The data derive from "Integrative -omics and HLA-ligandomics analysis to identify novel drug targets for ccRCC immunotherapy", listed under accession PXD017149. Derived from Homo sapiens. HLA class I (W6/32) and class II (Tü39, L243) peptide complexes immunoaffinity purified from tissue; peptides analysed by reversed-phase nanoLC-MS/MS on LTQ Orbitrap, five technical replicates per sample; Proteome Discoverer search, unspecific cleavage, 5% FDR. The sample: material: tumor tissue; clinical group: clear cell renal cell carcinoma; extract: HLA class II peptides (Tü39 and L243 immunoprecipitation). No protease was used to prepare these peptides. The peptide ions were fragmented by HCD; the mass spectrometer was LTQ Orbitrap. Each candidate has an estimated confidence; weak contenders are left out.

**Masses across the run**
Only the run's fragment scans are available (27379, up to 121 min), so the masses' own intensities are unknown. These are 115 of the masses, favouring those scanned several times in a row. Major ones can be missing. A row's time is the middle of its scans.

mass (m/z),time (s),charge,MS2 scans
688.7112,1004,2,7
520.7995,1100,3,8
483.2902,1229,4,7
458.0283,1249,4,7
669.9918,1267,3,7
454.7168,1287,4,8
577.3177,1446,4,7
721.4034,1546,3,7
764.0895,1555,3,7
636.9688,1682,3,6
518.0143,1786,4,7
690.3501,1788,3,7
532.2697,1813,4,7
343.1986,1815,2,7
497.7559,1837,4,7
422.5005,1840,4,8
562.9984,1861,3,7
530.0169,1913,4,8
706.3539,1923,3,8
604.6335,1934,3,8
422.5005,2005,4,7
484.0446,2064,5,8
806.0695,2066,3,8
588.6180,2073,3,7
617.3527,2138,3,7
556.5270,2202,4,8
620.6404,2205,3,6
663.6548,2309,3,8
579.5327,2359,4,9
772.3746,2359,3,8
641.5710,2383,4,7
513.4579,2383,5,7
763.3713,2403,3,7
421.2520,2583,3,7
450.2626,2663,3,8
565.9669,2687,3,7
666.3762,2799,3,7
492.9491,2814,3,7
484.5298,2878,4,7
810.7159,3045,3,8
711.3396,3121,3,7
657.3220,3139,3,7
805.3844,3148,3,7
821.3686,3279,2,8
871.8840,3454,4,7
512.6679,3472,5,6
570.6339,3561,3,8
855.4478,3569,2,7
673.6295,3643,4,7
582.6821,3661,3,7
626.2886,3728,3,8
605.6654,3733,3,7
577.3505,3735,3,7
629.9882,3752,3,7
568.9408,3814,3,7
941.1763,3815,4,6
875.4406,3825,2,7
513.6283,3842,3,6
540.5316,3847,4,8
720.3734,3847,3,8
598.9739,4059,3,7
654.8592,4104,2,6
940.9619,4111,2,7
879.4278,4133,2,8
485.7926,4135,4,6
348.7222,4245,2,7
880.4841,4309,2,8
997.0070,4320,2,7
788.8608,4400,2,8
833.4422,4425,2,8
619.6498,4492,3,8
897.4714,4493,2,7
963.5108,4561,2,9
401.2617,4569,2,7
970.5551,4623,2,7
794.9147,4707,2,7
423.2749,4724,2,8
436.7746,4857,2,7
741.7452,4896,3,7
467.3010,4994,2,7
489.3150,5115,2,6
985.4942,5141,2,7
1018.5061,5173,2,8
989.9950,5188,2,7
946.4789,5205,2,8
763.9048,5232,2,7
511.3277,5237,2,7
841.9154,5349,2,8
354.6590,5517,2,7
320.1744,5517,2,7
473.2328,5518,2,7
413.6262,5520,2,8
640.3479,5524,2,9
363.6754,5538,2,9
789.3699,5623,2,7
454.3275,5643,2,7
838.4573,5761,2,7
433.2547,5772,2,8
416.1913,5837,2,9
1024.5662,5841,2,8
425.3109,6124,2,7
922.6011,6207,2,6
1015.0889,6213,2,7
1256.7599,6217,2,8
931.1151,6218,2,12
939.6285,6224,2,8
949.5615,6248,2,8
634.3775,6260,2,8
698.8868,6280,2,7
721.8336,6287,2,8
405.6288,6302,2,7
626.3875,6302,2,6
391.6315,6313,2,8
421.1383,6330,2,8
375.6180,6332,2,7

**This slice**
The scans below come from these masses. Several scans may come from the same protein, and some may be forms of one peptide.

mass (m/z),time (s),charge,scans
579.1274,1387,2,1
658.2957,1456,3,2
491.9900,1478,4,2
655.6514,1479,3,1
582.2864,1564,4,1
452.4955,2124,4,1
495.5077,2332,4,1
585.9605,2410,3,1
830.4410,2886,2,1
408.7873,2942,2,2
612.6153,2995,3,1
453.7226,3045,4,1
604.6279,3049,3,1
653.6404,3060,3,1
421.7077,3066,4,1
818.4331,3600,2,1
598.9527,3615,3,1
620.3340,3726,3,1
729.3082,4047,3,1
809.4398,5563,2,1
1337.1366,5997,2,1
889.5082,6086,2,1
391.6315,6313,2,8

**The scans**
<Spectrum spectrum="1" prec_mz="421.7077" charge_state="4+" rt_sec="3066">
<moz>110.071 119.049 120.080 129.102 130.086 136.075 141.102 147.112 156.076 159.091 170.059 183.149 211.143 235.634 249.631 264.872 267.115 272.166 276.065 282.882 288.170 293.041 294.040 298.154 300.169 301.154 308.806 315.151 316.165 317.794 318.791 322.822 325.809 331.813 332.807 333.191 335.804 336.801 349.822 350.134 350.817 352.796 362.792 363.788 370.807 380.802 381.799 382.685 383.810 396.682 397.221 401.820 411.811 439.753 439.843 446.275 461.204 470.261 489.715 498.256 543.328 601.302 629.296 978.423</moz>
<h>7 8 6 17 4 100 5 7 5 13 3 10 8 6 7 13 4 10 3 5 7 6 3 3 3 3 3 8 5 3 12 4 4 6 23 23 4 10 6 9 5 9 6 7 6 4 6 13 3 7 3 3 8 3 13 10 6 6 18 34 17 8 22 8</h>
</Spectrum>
Ion assignments:
- 147.11: y(1) +K
- 333.19: y(2) +W
- 446.28: y(3) +L
- 543.33: y(4) +P
- 272.17: y(4)^2
- 498.26: b(4)
- 249.63: b(4)^2
- 629.30: b(5) +M
- 315.15: b(5)^2
- 396.68: b(6)^2 +Y
- 461.20: b(7)^2 +E
- 978.42: b(8) +G
- 489.72: b(8)^2
- 129.10: y(1)-H2O
- 130.09: y(1)-NH3
- 316.17: y(2)-NH3
- 470.26: a(4)
- 601.30: a(5)
- 183.15: int PL-CO
- 211.14: int PL
- 300.17: int LW
- 350.13: int YEG
- 397.22: int PLW
- 110.07: imm. H
- 120.08: imm. F
- 136.08: imm. Y
- 159.09: imm. W
Candidates, best first:
- GRFHMYEGYPLWK	0.99
Source protein: Purine nucleoside phosphorylase (PNP, P00491)

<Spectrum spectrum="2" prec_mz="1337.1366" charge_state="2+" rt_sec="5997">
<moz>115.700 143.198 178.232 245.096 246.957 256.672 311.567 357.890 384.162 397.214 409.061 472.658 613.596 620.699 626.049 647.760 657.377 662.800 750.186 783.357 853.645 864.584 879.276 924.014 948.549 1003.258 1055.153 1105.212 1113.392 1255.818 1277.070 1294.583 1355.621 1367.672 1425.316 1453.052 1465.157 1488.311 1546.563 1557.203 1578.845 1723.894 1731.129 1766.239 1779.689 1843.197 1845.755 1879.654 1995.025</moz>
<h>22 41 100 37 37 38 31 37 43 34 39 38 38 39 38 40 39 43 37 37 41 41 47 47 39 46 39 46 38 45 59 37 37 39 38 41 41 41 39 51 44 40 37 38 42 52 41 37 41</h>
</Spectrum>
Ion assignments: nothing assigned
Candidates, best first: no confident match

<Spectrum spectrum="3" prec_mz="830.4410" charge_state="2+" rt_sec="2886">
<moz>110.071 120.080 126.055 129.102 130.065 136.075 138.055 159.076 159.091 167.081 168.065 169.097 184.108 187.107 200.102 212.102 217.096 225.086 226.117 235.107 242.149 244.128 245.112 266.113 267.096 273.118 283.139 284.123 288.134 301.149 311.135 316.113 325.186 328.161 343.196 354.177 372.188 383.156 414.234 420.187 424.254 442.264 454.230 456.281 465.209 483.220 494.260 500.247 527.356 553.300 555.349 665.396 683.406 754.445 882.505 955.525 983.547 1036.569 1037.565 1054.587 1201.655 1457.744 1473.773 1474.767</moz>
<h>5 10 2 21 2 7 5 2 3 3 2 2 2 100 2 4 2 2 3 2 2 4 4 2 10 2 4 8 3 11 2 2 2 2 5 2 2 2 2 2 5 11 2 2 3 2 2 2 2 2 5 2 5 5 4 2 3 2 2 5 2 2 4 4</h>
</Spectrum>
Ion assignments:
- 187.11: y(2) +PA
- 301.15: y(3) +N
- 372.19: y(4) +A
- 343.20: b(3) +VDK
- 442.26: b(4) +V
- 555.35: b(5) +I
- 683.41: b(6) +Q
- 754.45: b(7) +A
- 882.51: b(8) +Q
- 983.55: b(9) +T
- 1054.59: b(10) +A
- 1201.66: b(11) +F
- 1473.77: b(14) +SAN
- 169.10: y(2)-H2O
- 283.14: y(3)-H2O
- 284.12: y(3)-NH3
- 354.18: y(4)-H2O
- 325.19: b(3)-H2O
- 424.25: b(4)-H2O
- 665.40: b(6)-H2O
- 1036.57: b(10)-H2O
- 1037.57: b(10)-NH3
- 527.36: a(5)
- 159.08: int SA
- 184.11: int NP-CO
- 200.10: int QA
- 212.10: int NP
- 217.10: int FS-H2O
- 235.11: int FS
- 242.15: int IQ
- 244.13: int DK
- 273.12: int SAN
- 328.16: int QAQ
- 420.19: int FSAN
- 456.28: int DKVI
- 120.08: imm. F
- 1474.77: b(14) iso1
Candidates, best first:
- VDKVIQAQTAFSANPA	0.99
Source protein: Syntenin-1 (SDCBP, O00560)

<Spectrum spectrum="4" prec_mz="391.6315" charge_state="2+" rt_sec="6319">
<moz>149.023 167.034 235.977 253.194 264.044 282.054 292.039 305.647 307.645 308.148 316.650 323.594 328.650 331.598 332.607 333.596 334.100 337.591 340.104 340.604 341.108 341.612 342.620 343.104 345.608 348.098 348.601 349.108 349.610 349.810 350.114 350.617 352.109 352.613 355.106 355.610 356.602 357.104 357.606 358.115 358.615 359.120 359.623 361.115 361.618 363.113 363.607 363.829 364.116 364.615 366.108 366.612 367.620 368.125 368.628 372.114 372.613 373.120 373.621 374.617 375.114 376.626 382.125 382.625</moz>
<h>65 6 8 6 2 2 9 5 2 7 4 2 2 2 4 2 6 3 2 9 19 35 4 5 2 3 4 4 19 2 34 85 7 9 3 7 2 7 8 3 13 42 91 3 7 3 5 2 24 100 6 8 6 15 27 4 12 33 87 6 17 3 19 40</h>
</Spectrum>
Ion assignments: nothing assigned
Candidates, best first: unidentified

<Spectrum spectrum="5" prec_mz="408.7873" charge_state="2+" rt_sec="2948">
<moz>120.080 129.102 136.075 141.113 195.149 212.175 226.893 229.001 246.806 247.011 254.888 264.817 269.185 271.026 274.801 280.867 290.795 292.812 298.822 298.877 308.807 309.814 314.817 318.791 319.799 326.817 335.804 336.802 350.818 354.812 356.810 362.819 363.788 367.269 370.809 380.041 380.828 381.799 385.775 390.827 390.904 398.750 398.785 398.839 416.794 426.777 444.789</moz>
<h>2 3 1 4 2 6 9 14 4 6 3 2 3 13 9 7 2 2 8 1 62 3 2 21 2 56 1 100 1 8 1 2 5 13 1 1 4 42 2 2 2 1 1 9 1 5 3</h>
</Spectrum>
Ion assignments: nothing assigned
Candidates, best first: unknown

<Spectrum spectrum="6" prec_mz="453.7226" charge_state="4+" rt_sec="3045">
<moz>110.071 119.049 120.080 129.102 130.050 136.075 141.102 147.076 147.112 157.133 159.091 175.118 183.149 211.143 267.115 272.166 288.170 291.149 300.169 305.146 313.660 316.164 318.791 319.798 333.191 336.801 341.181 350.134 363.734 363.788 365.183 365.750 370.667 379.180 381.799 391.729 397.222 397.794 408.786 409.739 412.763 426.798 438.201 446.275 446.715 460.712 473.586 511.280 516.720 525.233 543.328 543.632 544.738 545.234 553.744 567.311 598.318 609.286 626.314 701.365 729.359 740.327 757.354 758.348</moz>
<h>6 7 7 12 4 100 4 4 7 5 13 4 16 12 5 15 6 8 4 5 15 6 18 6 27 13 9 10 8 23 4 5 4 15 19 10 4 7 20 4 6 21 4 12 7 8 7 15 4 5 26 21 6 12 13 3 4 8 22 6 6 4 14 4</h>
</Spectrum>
Relative to scan 1, this peptide measures about 128.06 Da heavier. Recurring here: scan 1's y(1), y(2), y(3), y(4) and y(4)^2. Moved by the same mass, divided by the ion's charge: that scan's b(4) to 626.31 (b(5) here), b(4)^2 to 313.66 (b(5)^2 here), b(5) to 757.35 (b(6) here), b(5)^2 to 379.18 (b(6)^2 here), b(6)^2 to 460.71 (b(7)^2 here).
Ion assignments:
- 147.11: y(1) +K
- 333.19: y(2) +W
- 446.28: y(3) +L
- 543.33: y(4) +P
- 272.17: y(4)^2
- 626.31: b(5)
- 313.66: b(5)^2
- 757.35: b(6) +M
- 379.18: b(6)^2
- 460.71: b(7)^2 +Y
- 525.23: b(8)^2 +E
- 553.74: b(9)^2 +G
- 129.10: y(1)-H2O
- 316.16: y(2)-NH3
- 609.29: b(5)-NH3
- 305.15: b(5)-NH3^2
- 740.33: b(6)-NH3
- 370.67: b(6)-NH3^2
- 516.72: b(8)-NH3^2
- 544.74: b(9)-H2O^2
- 545.23: b(9)-NH3^2
- 598.32: a(5)
- 729.36: a(6)
- 183.15: int PL-CO
- 211.14: int PL
- 300.17: int LW
- 350.13: int YEG
- 397.22: int PLW
- 110.07: imm. H
- 120.08: imm. F
- 136.08: imm. Y
- 159.09: imm. W
Candidates, best first:
- QGRFHMYEGYPLWK	0.99
Source protein: Purine nucleoside phosphorylase (PNP, P00491)

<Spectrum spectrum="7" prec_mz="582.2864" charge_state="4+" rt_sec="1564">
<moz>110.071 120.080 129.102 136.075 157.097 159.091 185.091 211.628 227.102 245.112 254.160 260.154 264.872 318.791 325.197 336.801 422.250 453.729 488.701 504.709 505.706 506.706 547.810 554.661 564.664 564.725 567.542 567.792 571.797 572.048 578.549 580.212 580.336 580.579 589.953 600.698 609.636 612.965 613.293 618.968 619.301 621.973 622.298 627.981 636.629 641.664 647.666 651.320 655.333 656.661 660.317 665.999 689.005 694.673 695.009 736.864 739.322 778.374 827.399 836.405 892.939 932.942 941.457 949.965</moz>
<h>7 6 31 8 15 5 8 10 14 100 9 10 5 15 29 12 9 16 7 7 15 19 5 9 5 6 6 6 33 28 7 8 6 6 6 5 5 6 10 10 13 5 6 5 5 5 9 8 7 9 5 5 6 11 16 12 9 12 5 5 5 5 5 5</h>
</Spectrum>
Ion assignments:
- 245.11: y(2) +PE
- 185.09: b(2) +SP
- 618.97: b(16)^3
- 656.66: b(17)^3 +L
- 694.67: b(18)^3 +N
- 227.10: y(2)-H2O
- 157.10: a(2)
- 136.08: imm. Y
- 619.30: b(16)^3 iso1
- 695.01: b(18)^3 iso1
Candidates, best first:
- SPGKDNYRMKSYKNNALNPE	0.90
Source protein: Importin subunit alpha-7 (KPNA6, O60684)

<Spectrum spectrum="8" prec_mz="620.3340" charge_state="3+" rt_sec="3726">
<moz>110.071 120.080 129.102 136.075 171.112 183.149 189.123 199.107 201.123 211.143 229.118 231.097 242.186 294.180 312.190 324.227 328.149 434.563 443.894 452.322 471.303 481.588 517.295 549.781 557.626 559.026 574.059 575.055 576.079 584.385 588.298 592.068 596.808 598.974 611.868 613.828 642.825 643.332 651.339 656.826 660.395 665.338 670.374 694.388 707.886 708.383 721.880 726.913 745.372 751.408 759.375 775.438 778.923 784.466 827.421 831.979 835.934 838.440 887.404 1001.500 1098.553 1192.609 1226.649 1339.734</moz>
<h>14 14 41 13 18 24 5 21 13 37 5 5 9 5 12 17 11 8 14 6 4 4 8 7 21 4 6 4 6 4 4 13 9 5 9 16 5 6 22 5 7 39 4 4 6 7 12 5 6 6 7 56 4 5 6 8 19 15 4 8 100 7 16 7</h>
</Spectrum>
Ion assignments:
- 189.12: y(2) +IG
- 471.30: b(4)
- 584.39: b(5) +I
- 784.47: b(7) +AE
- 1192.61: b(10) +YMN
- 596.81: b(10)^2
- 665.34: b(11)^2 +H
- 721.88: b(12)^2 +L
- 835.93: b(14)^2 +ID
- 171.11: y(2)-H2O
- 120.08: b(2)-NH3^2
- 588.30: b(10)-NH3^2
- 656.83: b(11)-NH3^2
- 827.42: b(14)-NH3^2
- 110.07: imm. H
- 136.08: imm. Y
Candidates, best first:
- VRSKIAEYMNHLIDIG	0.90
Source protein: Pancreatic alpha-amylase (AMY2A, P04746) (or a close relative)
Probably co-isolated: TPLPLIKPYSGPRLPPD [z=3] - b(2) 199.11, y(2) 231.10, b(3) 312.19, y(3) 328.15, y(6) 694.39, y(7) 751.41, y(8) 838.44, y(9) 1001.50, y(10) 1098.55, y(11) 1226.65, y(12) 1339.73

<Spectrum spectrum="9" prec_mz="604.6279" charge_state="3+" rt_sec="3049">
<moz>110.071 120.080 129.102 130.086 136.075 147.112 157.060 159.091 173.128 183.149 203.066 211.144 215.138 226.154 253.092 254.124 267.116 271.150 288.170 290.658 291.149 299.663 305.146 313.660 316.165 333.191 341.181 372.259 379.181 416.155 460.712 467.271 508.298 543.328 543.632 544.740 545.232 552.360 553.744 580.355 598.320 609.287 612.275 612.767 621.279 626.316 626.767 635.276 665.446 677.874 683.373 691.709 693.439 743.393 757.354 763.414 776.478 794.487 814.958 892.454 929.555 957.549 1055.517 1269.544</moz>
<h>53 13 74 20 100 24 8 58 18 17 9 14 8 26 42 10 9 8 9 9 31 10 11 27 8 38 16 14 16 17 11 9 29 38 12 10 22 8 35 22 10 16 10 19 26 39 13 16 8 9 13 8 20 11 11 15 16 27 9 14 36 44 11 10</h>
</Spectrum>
The same neutral mass as scan 6, in a different charge state and at about the same time. The peaks in common include that scan's b(5)^2, b(6), b(6)^2, b(7)^2, b(9)^2, y(1), y(2) and y(4).
Ion assignments:
- 147.11: y(1) +K
- 333.19: y(2) +W
- 543.33: y(4) +PL
- 763.41: y(6) +GY
- 892.45: y(7) +E
- 1055.52: y(8) +Y
- 626.32: b(5)
- 313.66: b(5)^2
- 757.35: b(6) +M
- 379.18: b(6)^2
- 460.71: b(7)^2 +Y
- 553.74: b(9)^2 +EG
- 1269.54: b(10) +Y
- 635.28: b(10)^2
- 129.10: y(1)-H2O
- 130.09: y(1)-NH3
- 316.17: y(2)-NH3
- 609.29: b(5)-NH3
- 305.15: b(5)-NH3^2
- 544.74: b(9)-H2O^2
- 545.23: b(9)-NH3^2
- 626.77: b(10)-NH3^2
- 598.32: a(5)
- 183.15: int PL-CO
- 211.14: int PL
- 110.07: imm. H
- 120.08: imm. F
- 136.08: imm. Y
- 159.09: imm. W
Candidates, best first:
- QGRFHMYEGYPLWK	0.99
Source protein: Purine nucleoside phosphorylase (PNP, P00491)

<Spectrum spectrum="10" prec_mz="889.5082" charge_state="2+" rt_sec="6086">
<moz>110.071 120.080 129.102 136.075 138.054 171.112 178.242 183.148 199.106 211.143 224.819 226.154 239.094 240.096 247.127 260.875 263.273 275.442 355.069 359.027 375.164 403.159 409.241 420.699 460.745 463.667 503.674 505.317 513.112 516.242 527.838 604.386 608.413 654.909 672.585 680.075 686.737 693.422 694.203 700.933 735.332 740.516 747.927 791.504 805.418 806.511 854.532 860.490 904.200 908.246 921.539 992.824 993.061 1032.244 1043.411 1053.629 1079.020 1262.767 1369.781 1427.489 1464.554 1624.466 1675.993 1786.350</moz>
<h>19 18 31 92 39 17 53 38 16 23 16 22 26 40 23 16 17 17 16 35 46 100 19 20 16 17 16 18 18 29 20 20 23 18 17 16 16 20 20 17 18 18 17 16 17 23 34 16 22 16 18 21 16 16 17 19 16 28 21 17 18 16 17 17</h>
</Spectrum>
Ion assignments:
- 247.13: y(2) +DL
- 854.53: y(8)
- 1262.77: y(12)
- 240.10: b(2) +(pyro)-QQ
- 403.16: b(3) +Y
- 516.24: b(4) +L
- 805.42: b(7)-H2O
- 375.16: a(3)
- 409.24: int PLPT
- 608.41: int PKVIGI
- 136.08: imm. Y
Candidates, best first:
- (pyro)-QQYLPLPTPKVIGIDL	0.90
Source protein: Heat shock 70 kDa protein 13 (HSPA13, P48723)

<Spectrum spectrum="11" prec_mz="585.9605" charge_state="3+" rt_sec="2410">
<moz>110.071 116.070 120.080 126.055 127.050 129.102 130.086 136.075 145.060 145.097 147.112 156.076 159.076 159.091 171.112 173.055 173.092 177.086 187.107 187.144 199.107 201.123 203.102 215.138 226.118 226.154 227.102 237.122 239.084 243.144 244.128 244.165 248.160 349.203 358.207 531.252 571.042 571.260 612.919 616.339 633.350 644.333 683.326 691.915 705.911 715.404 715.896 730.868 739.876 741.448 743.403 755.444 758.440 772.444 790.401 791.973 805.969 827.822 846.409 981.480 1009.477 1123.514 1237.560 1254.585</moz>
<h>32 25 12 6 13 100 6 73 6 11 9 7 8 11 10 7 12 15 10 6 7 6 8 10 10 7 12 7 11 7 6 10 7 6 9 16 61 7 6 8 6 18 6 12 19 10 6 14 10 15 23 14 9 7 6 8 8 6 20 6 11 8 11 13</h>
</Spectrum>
Ion assignments:
- 177.09: y(2) +AS
- 633.35: y(6)
- 173.06: b(2) +GD
- 531.25: b(5) +TTR
- 644.33: b(6) +L
- 743.40: b(7) +V
- 846.41: b(8) +C
- 1009.48: b(9) +Y
- 1123.51: b(10) +N
- 1237.56: b(11) +N
- 683.33: b(12)^2 +K
- 739.88: b(13)^2 +I
- 790.40: b(14)^2 +T
- 159.08: y(2)-H2O
- 616.34: y(6)-NH3
- 730.87: b(13)-H2O^2
- 145.06: a(2)
- 715.40: a(7)
- 981.48: a(9)
- 136.08: imm. Y
Candidates, best first:
- GDTTRLVCYNNKITAS	0.99
Source protein: Junctional adhesion molecule A (F11R, Q9Y624)

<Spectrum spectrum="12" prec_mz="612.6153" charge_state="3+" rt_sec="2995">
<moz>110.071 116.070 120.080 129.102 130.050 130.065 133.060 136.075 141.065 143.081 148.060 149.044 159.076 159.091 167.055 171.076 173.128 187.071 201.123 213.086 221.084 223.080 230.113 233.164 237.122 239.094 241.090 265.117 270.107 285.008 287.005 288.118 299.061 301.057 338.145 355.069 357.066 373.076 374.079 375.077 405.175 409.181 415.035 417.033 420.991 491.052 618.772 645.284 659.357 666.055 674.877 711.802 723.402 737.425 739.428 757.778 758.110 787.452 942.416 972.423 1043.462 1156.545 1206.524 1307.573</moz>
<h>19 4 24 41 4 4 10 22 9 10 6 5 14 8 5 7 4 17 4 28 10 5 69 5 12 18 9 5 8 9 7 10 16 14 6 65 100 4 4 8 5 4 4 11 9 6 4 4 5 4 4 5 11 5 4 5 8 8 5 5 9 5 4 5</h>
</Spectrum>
Ion assignments:
- 116.07: y(1) +P
- 1307.57: y(13)
- 1206.52: b(12)
- 645.28: y(13)-H2O^2
- 972.42: b(10)-H2O
Candidates, best first:
- KVDGETASDSESRAESAP	0.50
Source protein: Phosphatidate cytidylyltransferase 2 (CDS2, O95674), if the peptide is right

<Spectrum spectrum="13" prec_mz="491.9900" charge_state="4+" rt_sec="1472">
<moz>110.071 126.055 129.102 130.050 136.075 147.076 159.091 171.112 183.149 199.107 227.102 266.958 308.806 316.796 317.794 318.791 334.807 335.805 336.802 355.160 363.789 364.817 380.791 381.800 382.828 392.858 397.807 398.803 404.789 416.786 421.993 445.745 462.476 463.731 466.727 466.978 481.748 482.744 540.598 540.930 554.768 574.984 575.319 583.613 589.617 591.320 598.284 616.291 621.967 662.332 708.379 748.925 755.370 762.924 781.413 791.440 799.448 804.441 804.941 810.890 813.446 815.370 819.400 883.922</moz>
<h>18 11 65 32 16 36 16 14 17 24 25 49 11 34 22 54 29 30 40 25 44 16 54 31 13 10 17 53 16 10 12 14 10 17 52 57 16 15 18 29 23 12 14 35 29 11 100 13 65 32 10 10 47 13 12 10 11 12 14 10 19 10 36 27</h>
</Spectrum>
Ion assignments:
- 815.37: y(7)
- 554.77: y(9)^2 +HR
- 598.28: y(10)^2 +S
- 662.33: y(11)^2 +K
- 755.37: y(12)^2 +W
- 819.40: y(13)^2 +Q
- 883.92: y(14)^2 +E
- 589.62: y(14)^3
- 621.97: y(15)^3 +P
- 466.73: y(15)^4
- 199.11: b(2) +TP
- 810.89: y(13)-NH3^2
- 171.11: a(2)
- 355.16: int PEQ
- 110.07: imm. H
- 136.08: imm. Y
- 159.09: imm. W
- 466.98: y(15)^4 iso1
Candidates, best first:
- TPEQWKSHRSYSCRVT	0.99
Source protein: Immunoglobulin lambda constant 7 (IGLC7, A0M8Q6)

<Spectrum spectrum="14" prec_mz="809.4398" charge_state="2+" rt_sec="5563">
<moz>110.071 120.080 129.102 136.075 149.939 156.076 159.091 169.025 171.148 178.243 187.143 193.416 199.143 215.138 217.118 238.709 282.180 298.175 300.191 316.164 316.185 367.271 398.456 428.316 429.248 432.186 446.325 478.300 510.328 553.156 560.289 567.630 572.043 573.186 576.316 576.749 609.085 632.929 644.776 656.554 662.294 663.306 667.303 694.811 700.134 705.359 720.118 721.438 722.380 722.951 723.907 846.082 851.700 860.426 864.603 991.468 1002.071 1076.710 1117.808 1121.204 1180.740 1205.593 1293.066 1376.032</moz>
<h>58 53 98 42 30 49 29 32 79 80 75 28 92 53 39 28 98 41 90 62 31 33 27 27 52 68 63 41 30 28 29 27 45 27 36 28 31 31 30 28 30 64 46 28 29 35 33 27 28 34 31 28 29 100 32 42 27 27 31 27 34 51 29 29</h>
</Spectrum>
Ion assignments:
- 156.08: y(1) +H
- 432.19: y(3) +FE
- 860.43: y(7)
- 991.47: y(8) +M
- 1205.59: y(10) +TI
- 199.14: b(2) +VV
- 300.19: b(3) +T
- 282.18: b(3)-H2O
- 171.15: a(2)
- 298.18: int TIT-H2O
- 316.16: int PAF
- 316.19: int TIT
- 429.25: int PAFI
- 576.32: int PAFIF
- 705.36: int PAFIFE
- 110.07: imm. H
- 120.08: imm. F
Candidates, best first:
- VVTITIMPAFIFEH	0.99
Source protein: Syntenin-1 (SDCBP, O00560)

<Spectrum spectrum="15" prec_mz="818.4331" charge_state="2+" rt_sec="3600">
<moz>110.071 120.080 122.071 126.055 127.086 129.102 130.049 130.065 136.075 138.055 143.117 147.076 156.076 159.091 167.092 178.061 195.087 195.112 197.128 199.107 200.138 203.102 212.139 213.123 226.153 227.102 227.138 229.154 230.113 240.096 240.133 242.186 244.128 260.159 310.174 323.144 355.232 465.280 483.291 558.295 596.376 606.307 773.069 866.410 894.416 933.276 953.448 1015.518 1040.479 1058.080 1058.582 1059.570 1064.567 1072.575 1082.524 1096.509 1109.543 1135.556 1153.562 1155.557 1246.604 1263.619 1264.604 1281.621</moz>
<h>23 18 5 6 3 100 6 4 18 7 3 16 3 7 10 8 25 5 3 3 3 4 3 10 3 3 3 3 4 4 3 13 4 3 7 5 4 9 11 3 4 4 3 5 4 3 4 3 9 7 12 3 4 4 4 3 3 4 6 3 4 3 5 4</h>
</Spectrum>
Ion assignments:
- 147.08: y(1) +Q
- 260.16: y(2) +L
- 866.41: y(8)
- 953.45: y(9) +S
- 1040.48: y(10) +S
- 1153.56: y(11) +I
- 1281.62: y(12) +Q
- 227.14: b(2) +(ac)-AL
- 355.23: b(3) +K
- 483.29: b(4) +Q
- 596.38: b(5) +I
- 558.30: b(10)^2
- 130.05: y(1)-NH3
- 1135.56: y(11)-H2O
- 1263.62: y(12)-H2O
- 1264.60: y(12)-NH3
- 465.28: b(4)-H2O
- 120.08: imm. F
Candidates, best first:
- (ac)-ALKQISSNKCFGGLQ	0.99
Source protein: S-formylglutathione hydrolase (ESD, P10768)

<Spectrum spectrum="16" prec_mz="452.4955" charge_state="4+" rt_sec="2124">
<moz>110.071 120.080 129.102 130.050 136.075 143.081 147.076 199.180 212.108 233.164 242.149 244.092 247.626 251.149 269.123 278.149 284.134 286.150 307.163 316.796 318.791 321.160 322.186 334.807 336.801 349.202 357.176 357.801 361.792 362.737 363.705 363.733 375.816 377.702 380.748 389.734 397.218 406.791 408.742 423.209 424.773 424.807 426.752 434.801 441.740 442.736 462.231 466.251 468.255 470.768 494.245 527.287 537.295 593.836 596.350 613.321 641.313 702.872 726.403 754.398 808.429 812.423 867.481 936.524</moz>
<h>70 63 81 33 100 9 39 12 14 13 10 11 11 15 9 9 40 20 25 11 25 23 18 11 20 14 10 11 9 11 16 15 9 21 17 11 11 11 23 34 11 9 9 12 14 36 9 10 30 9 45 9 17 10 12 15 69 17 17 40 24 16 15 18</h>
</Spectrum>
Ion assignments:
- 147.08: y(1) +Q
- 284.13: y(2) +H
- 397.22: y(3) +L
- 468.26: y(4) +A
- 596.35: y(5) +K
- 349.20: y(6)^2 +T
- 812.42: y(7) +D
- 527.29: y(9)^2 +LQ
- 286.15: b(2) +ER
- 423.21: b(3) +H
- 212.11: b(3)^2
- 494.25: b(4) +A
- 247.63: b(4)^2
- 641.31: b(5) +F
- 321.16: b(5)^2
- 754.40: b(6) +I
- 377.70: b(6)^2
- 867.48: b(7) +L
- 130.05: y(1)-NH3
- 462.23: y(8)-NH3^2
- 269.12: b(2)-NH3
- 466.25: a(4)
- 613.32: a(5)
- 726.40: a(6)
- 242.15: int LQ
- 244.09: int QD
- 251.15: int LH
- 322.19: int ALH
- 357.18: int LQD
- 110.07: imm. H
- 120.08: imm. F
Candidates, best first:
- ERHAFILQDTKALHQ	0.90
- REHAFILQDTKALHQ	0.10
Source protein: Complement C2 (C2, P06681)

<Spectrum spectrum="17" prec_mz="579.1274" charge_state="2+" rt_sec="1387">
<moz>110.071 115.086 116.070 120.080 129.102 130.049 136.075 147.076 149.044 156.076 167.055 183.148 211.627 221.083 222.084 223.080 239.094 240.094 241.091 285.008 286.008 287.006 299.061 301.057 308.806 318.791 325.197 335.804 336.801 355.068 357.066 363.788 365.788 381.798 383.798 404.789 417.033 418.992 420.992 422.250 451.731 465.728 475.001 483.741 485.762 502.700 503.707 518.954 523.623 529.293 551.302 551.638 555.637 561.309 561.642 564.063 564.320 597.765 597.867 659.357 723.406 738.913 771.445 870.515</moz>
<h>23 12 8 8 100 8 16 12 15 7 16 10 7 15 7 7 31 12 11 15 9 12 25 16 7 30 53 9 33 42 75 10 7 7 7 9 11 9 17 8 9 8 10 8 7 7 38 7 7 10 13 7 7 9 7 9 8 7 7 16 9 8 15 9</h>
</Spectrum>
Ion assignments: nothing assigned
Candidates, best first: no reliable match

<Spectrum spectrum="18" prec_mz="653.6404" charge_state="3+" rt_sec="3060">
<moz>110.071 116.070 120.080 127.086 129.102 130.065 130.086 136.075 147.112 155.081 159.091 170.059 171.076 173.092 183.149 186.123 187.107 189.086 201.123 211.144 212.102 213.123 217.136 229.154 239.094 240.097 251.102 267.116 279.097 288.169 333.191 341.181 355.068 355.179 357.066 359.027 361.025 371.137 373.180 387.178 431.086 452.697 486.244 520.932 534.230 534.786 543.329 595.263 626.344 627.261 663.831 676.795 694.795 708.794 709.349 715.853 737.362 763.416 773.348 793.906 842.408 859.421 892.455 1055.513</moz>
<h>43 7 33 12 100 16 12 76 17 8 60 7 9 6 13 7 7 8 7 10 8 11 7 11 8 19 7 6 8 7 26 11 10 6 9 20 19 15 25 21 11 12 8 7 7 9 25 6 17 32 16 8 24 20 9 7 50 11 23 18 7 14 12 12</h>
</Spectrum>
Relative to scan 9, this peptide measures about 147.04 Da heavier. Recurring here: scan 9's y(1), y(2), y(4), y(6), y(7) and y(8). Moved by the same mass, divided by the ion's charge: that scan's b(5) to 773.35 (b(6) here), b(5)^2 to 387.18 (b(6)^2 here), b(6)^2 to 452.70 (b(7)^2 here), b(7)^2 to 534.23 (b(8)^2 here), b(9)^2 to 627.26 (b(10)^2 here).
Ion assignments:
- 147.11: y(1) +K
- 333.19: y(2) +W
- 543.33: y(4) +PL
- 763.42: y(6) +GY
- 892.46: y(7) +E
- 1055.51: y(8) +Y
- 842.41: y(13)^2
- 773.35: b(6)
- 387.18: b(6)^2
- 452.70: b(7)^2 +M
- 534.23: b(8)^2 +Y
- 627.26: b(10)^2 +EG
- 708.79: b(11)^2 +Y
- 129.10: y(1)-H2O
- 130.09: y(1)-NH3
- 212.10: b(2)-CH4SO
- 709.35: b(6)-CH4SO
- 183.15: int PL-CO
- 211.14: int PL
- 110.07: imm. H
- 120.08: imm. F
- 136.08: imm. Y
- 159.09: imm. W
Candidates, best first:
- M(ox)QGRFHMYEGYPLWK	0.99
Source protein: Purine nucleoside phosphorylase (PNP, P00491)

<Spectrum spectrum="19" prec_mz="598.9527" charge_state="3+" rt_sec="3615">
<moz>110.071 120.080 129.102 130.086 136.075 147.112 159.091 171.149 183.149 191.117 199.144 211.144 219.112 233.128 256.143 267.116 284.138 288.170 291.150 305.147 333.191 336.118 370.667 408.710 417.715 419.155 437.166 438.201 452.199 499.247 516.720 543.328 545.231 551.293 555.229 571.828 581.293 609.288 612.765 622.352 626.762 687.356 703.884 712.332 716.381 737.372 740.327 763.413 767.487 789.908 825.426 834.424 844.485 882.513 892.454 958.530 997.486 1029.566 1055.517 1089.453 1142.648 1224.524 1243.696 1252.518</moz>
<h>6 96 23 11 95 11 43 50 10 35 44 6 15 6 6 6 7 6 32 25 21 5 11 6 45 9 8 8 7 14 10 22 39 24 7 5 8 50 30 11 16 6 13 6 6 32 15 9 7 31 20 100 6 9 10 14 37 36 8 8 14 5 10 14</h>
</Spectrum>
Relative to scan 6, this peptide measures about 17.03 Da lighter. The peaks in common include scan 6's y(1), y(2) and y(4). Shifted by that mass, divided by the ion's charge: that scan's b(5) to 609.29, b(5)^2 to 305.15, b(6) to 740.33, b(6)^2 to 370.67, b(7)^2 to 452.20.
Ion assignments:
- 147.11: y(1) +K
- 333.19: y(2) +W
- 543.33: y(4) +PL
- 763.41: y(6) +GY
- 892.45: y(7) +E
- 1055.52: y(8) +Y
- 609.29: b(5)
- 305.15: b(5)^2
- 740.33: b(6) +M
- 370.67: b(6)^2
- 452.20: b(7)^2 +Y
- 516.72: b(8)^2 +E
- 1089.45: b(9) +G
- 545.23: b(9)^2
- 1252.52: b(10) +Y
- 626.76: b(10)^2
- 129.10: y(1)-H2O
- 130.09: y(1)-NH3
- 581.29: a(5)
- 712.33: a(6)
- 1224.52: a(10)
- 183.15: int PL-CO
- 211.14: int PL
- 110.07: imm. H
- 120.08: imm. F
- 136.08: imm. Y
- 159.09: imm. W
Candidates, best first:
- (pyro)-QGRFHMYEGYPLWK	0.99
Source protein: Purine nucleoside phosphorylase (PNP, P00491)
Probably co-isolated: FAGDYTIANARKLIDE [z=3] - b(2) 219.11, y(7) 844.49, y(8) 958.53, y(9) 1029.57, y(10) 1142.65, y(11) 1243.70

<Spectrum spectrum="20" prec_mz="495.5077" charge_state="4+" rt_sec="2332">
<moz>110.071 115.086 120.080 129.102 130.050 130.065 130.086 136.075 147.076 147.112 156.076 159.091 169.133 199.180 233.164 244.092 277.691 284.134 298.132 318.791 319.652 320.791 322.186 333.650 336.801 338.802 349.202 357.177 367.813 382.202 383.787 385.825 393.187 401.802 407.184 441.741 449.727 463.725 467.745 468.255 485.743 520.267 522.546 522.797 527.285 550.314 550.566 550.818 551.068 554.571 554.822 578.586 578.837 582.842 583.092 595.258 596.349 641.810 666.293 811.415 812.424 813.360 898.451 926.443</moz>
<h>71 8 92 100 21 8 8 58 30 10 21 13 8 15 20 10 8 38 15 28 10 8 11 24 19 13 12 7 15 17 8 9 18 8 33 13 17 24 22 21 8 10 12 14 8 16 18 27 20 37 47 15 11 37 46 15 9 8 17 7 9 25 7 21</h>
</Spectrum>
Against scan 16, this peptide measures about 172.05 Da heavier. Shared peaks include that scan's y(1), y(2), y(4), y(5), y(6)^2, y(7) and y(9)^2. Moved by the same mass, divided by the ion's charge: scan 16's b(3) to 595.26 (b(5) here), b(3)^2 to 298.13 (b(5)^2 here), b(4) to 666.29 (b(6) here), b(4)^2 to 333.65 (b(6)^2 here), b(5) to 813.36 (b(7) here).
Ion assignments:
- 147.08: y(1) +Q
- 284.13: y(2) +H
- 468.26: y(4) +AL
- 596.35: y(5) +K
- 349.20: y(6)^2 +T
- 812.42: y(7) +D
- 527.29: y(9)^2 +LQ
- 595.26: b(5)
- 298.13: b(5)^2
- 666.29: b(6) +A
- 333.65: b(6)^2
- 813.36: b(7) +F
- 407.18: b(7)^2
- 926.44: b(8) +I
- 463.73: b(8)^2
- 520.27: b(9)^2 +L
- 641.81: b(11)^2 +QD
- 130.05: y(1)-NH3
- 898.45: a(8)
- 322.19: int ALH
- 357.18: int LQD
- 110.07: imm. H
- 120.08: imm. F
Candidates, best first:
- DGERHAFILQDTKALHQ	0.99
Source protein: Complement C2 (C2, P06681)

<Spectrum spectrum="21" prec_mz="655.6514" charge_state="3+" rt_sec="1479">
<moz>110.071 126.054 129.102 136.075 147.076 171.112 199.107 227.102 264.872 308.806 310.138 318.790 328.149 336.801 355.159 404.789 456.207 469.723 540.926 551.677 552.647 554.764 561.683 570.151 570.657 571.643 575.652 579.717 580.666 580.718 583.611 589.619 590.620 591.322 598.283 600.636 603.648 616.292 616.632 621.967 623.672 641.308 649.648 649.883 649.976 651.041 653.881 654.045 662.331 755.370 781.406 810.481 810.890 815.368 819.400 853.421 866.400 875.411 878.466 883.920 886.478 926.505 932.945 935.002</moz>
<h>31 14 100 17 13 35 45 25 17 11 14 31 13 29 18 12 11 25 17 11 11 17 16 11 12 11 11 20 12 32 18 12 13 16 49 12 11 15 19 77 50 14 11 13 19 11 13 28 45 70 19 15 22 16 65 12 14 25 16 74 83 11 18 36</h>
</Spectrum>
The same neutral mass as scan 13, at another charge and at about the same time. The peaks in common include that scan's y(9)^2, y(10)^2, y(11)^2, y(12)^2, y(13)^2, y(14)^2, y(14)^3 and y(15)^3.
Ion assignments:
- 815.37: y(7)
- 554.76: y(9)^2 +HR
- 598.28: y(10)^2 +S
- 662.33: y(11)^2 +K
- 755.37: y(12)^2 +W
- 819.40: y(13)^2 +Q
- 883.92: y(14)^2 +E
- 589.62: y(14)^3
- 621.97: y(15)^3 +P
- 199.11: b(2) +TP
- 328.15: b(3) +E
- 456.21: b(4) +Q
- 810.89: y(13)-NH3^2
- 875.41: y(14)-NH3^2
- 310.14: b(3)-H2O
- 171.11: a(2)
- 649.65: parent-H2O^3
- 649.98: parent-NH3^3
- 355.16: int PEQ
- 110.07: imm. H
- 136.08: imm. Y
Candidates, best first:
- TPEQWKSHRSYSCRVT	0.90
Source protein: Immunoglobulin lambda constant 7 (IGLC7, A0M8Q6)

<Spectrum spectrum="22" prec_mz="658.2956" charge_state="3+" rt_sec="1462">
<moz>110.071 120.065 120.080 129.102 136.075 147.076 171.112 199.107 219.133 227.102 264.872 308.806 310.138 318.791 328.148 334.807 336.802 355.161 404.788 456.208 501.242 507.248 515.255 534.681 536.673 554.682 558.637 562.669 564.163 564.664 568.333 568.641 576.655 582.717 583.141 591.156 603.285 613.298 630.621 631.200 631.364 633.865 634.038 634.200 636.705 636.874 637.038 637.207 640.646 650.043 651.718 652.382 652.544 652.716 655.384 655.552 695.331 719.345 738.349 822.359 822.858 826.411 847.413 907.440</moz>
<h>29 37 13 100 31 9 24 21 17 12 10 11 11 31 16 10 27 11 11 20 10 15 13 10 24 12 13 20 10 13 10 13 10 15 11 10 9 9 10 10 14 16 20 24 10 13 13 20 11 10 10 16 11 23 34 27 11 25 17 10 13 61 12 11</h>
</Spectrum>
Ion assignments: nothing assigned
Candidates, best first: not identified

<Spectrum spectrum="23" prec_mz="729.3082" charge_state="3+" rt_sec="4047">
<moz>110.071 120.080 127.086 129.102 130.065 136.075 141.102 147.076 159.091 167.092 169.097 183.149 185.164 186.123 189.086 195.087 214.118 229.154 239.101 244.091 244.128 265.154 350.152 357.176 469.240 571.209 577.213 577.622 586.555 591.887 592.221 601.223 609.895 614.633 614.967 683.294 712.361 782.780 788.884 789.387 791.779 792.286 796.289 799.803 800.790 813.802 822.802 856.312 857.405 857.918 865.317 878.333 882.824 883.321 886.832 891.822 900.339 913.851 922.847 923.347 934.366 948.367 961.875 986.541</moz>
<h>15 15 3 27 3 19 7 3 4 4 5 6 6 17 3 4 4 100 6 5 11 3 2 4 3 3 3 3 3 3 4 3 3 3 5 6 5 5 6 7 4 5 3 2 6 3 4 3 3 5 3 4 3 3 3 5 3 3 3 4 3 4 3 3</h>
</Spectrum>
Ion assignments: nothing assigned
Candidates, best first: unidentified

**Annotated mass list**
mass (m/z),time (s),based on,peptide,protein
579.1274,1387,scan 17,no label,-
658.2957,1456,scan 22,no label,-
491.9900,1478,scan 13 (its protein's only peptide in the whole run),TPEQWKSHRSYSCRVT,IGLC7 (rests on one peptide)
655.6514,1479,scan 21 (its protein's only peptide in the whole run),TPEQWKSHRSYSCRVT,IGLC7 (rests on one peptide)
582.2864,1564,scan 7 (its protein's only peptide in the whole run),SPGKDNYRMKSYKNNALNPE,KPNA6 (rests on one peptide)
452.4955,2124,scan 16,ERHAFILQDTKALHQ,C2
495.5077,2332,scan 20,DGERHAFILQDTKALHQ,C2
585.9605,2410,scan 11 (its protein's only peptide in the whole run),GDTTRLVCYNNKITAS,F11R (rests on one peptide)
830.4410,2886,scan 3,VDKVIQAQTAFSANPA,SDCBP
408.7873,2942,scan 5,no label,-
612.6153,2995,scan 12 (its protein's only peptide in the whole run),KVDGETASDSESRAESAP (uncertain),"CDS2, if the peptide is right (rests on one peptide)"
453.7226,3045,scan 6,QGRFHMYEGYPLWK,PNP
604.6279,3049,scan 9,QGRFHMYEGYPLWK,PNP
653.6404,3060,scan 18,M(ox)QGRFHMYEGYPLWK,PNP
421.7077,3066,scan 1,GRFHMYEGYPLWK,PNP
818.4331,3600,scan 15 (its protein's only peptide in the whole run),(ac)-ALKQISSNKCFGGLQ,ESD (rests on one peptide)
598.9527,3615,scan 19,(pyro)-QGRFHMYEGYPLWK,PNP
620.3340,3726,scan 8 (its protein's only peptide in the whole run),VRSKIAEYMNHLIDIG,AMY2A (or a close relative) (rests on one peptide)
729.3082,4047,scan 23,no label,-
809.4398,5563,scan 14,VVTITIMPAFIFEH,SDCBP
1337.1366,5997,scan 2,no label,-
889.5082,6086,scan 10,(pyro)-QQYLPLPTPKVIGIDL,HSPA13
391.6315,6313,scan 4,no label,-

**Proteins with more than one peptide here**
- Scans 1, 6, 9, 18 and 19: 3 peptides of Purine nucleoside phosphorylase (PNP, P00491). These scans cover residues 81-95 of its 289 residues.
- Scans 3 and 14: 2 peptides of Syntenin-1 (SDCBP, O00560). These scans cover residues 12-27 and 264-277 of its 298 residues.
- Scans 16 and 20: 2 peptides of Complement C2 (C2, P06681). These scans cover residues 431-447 of its 752 residues.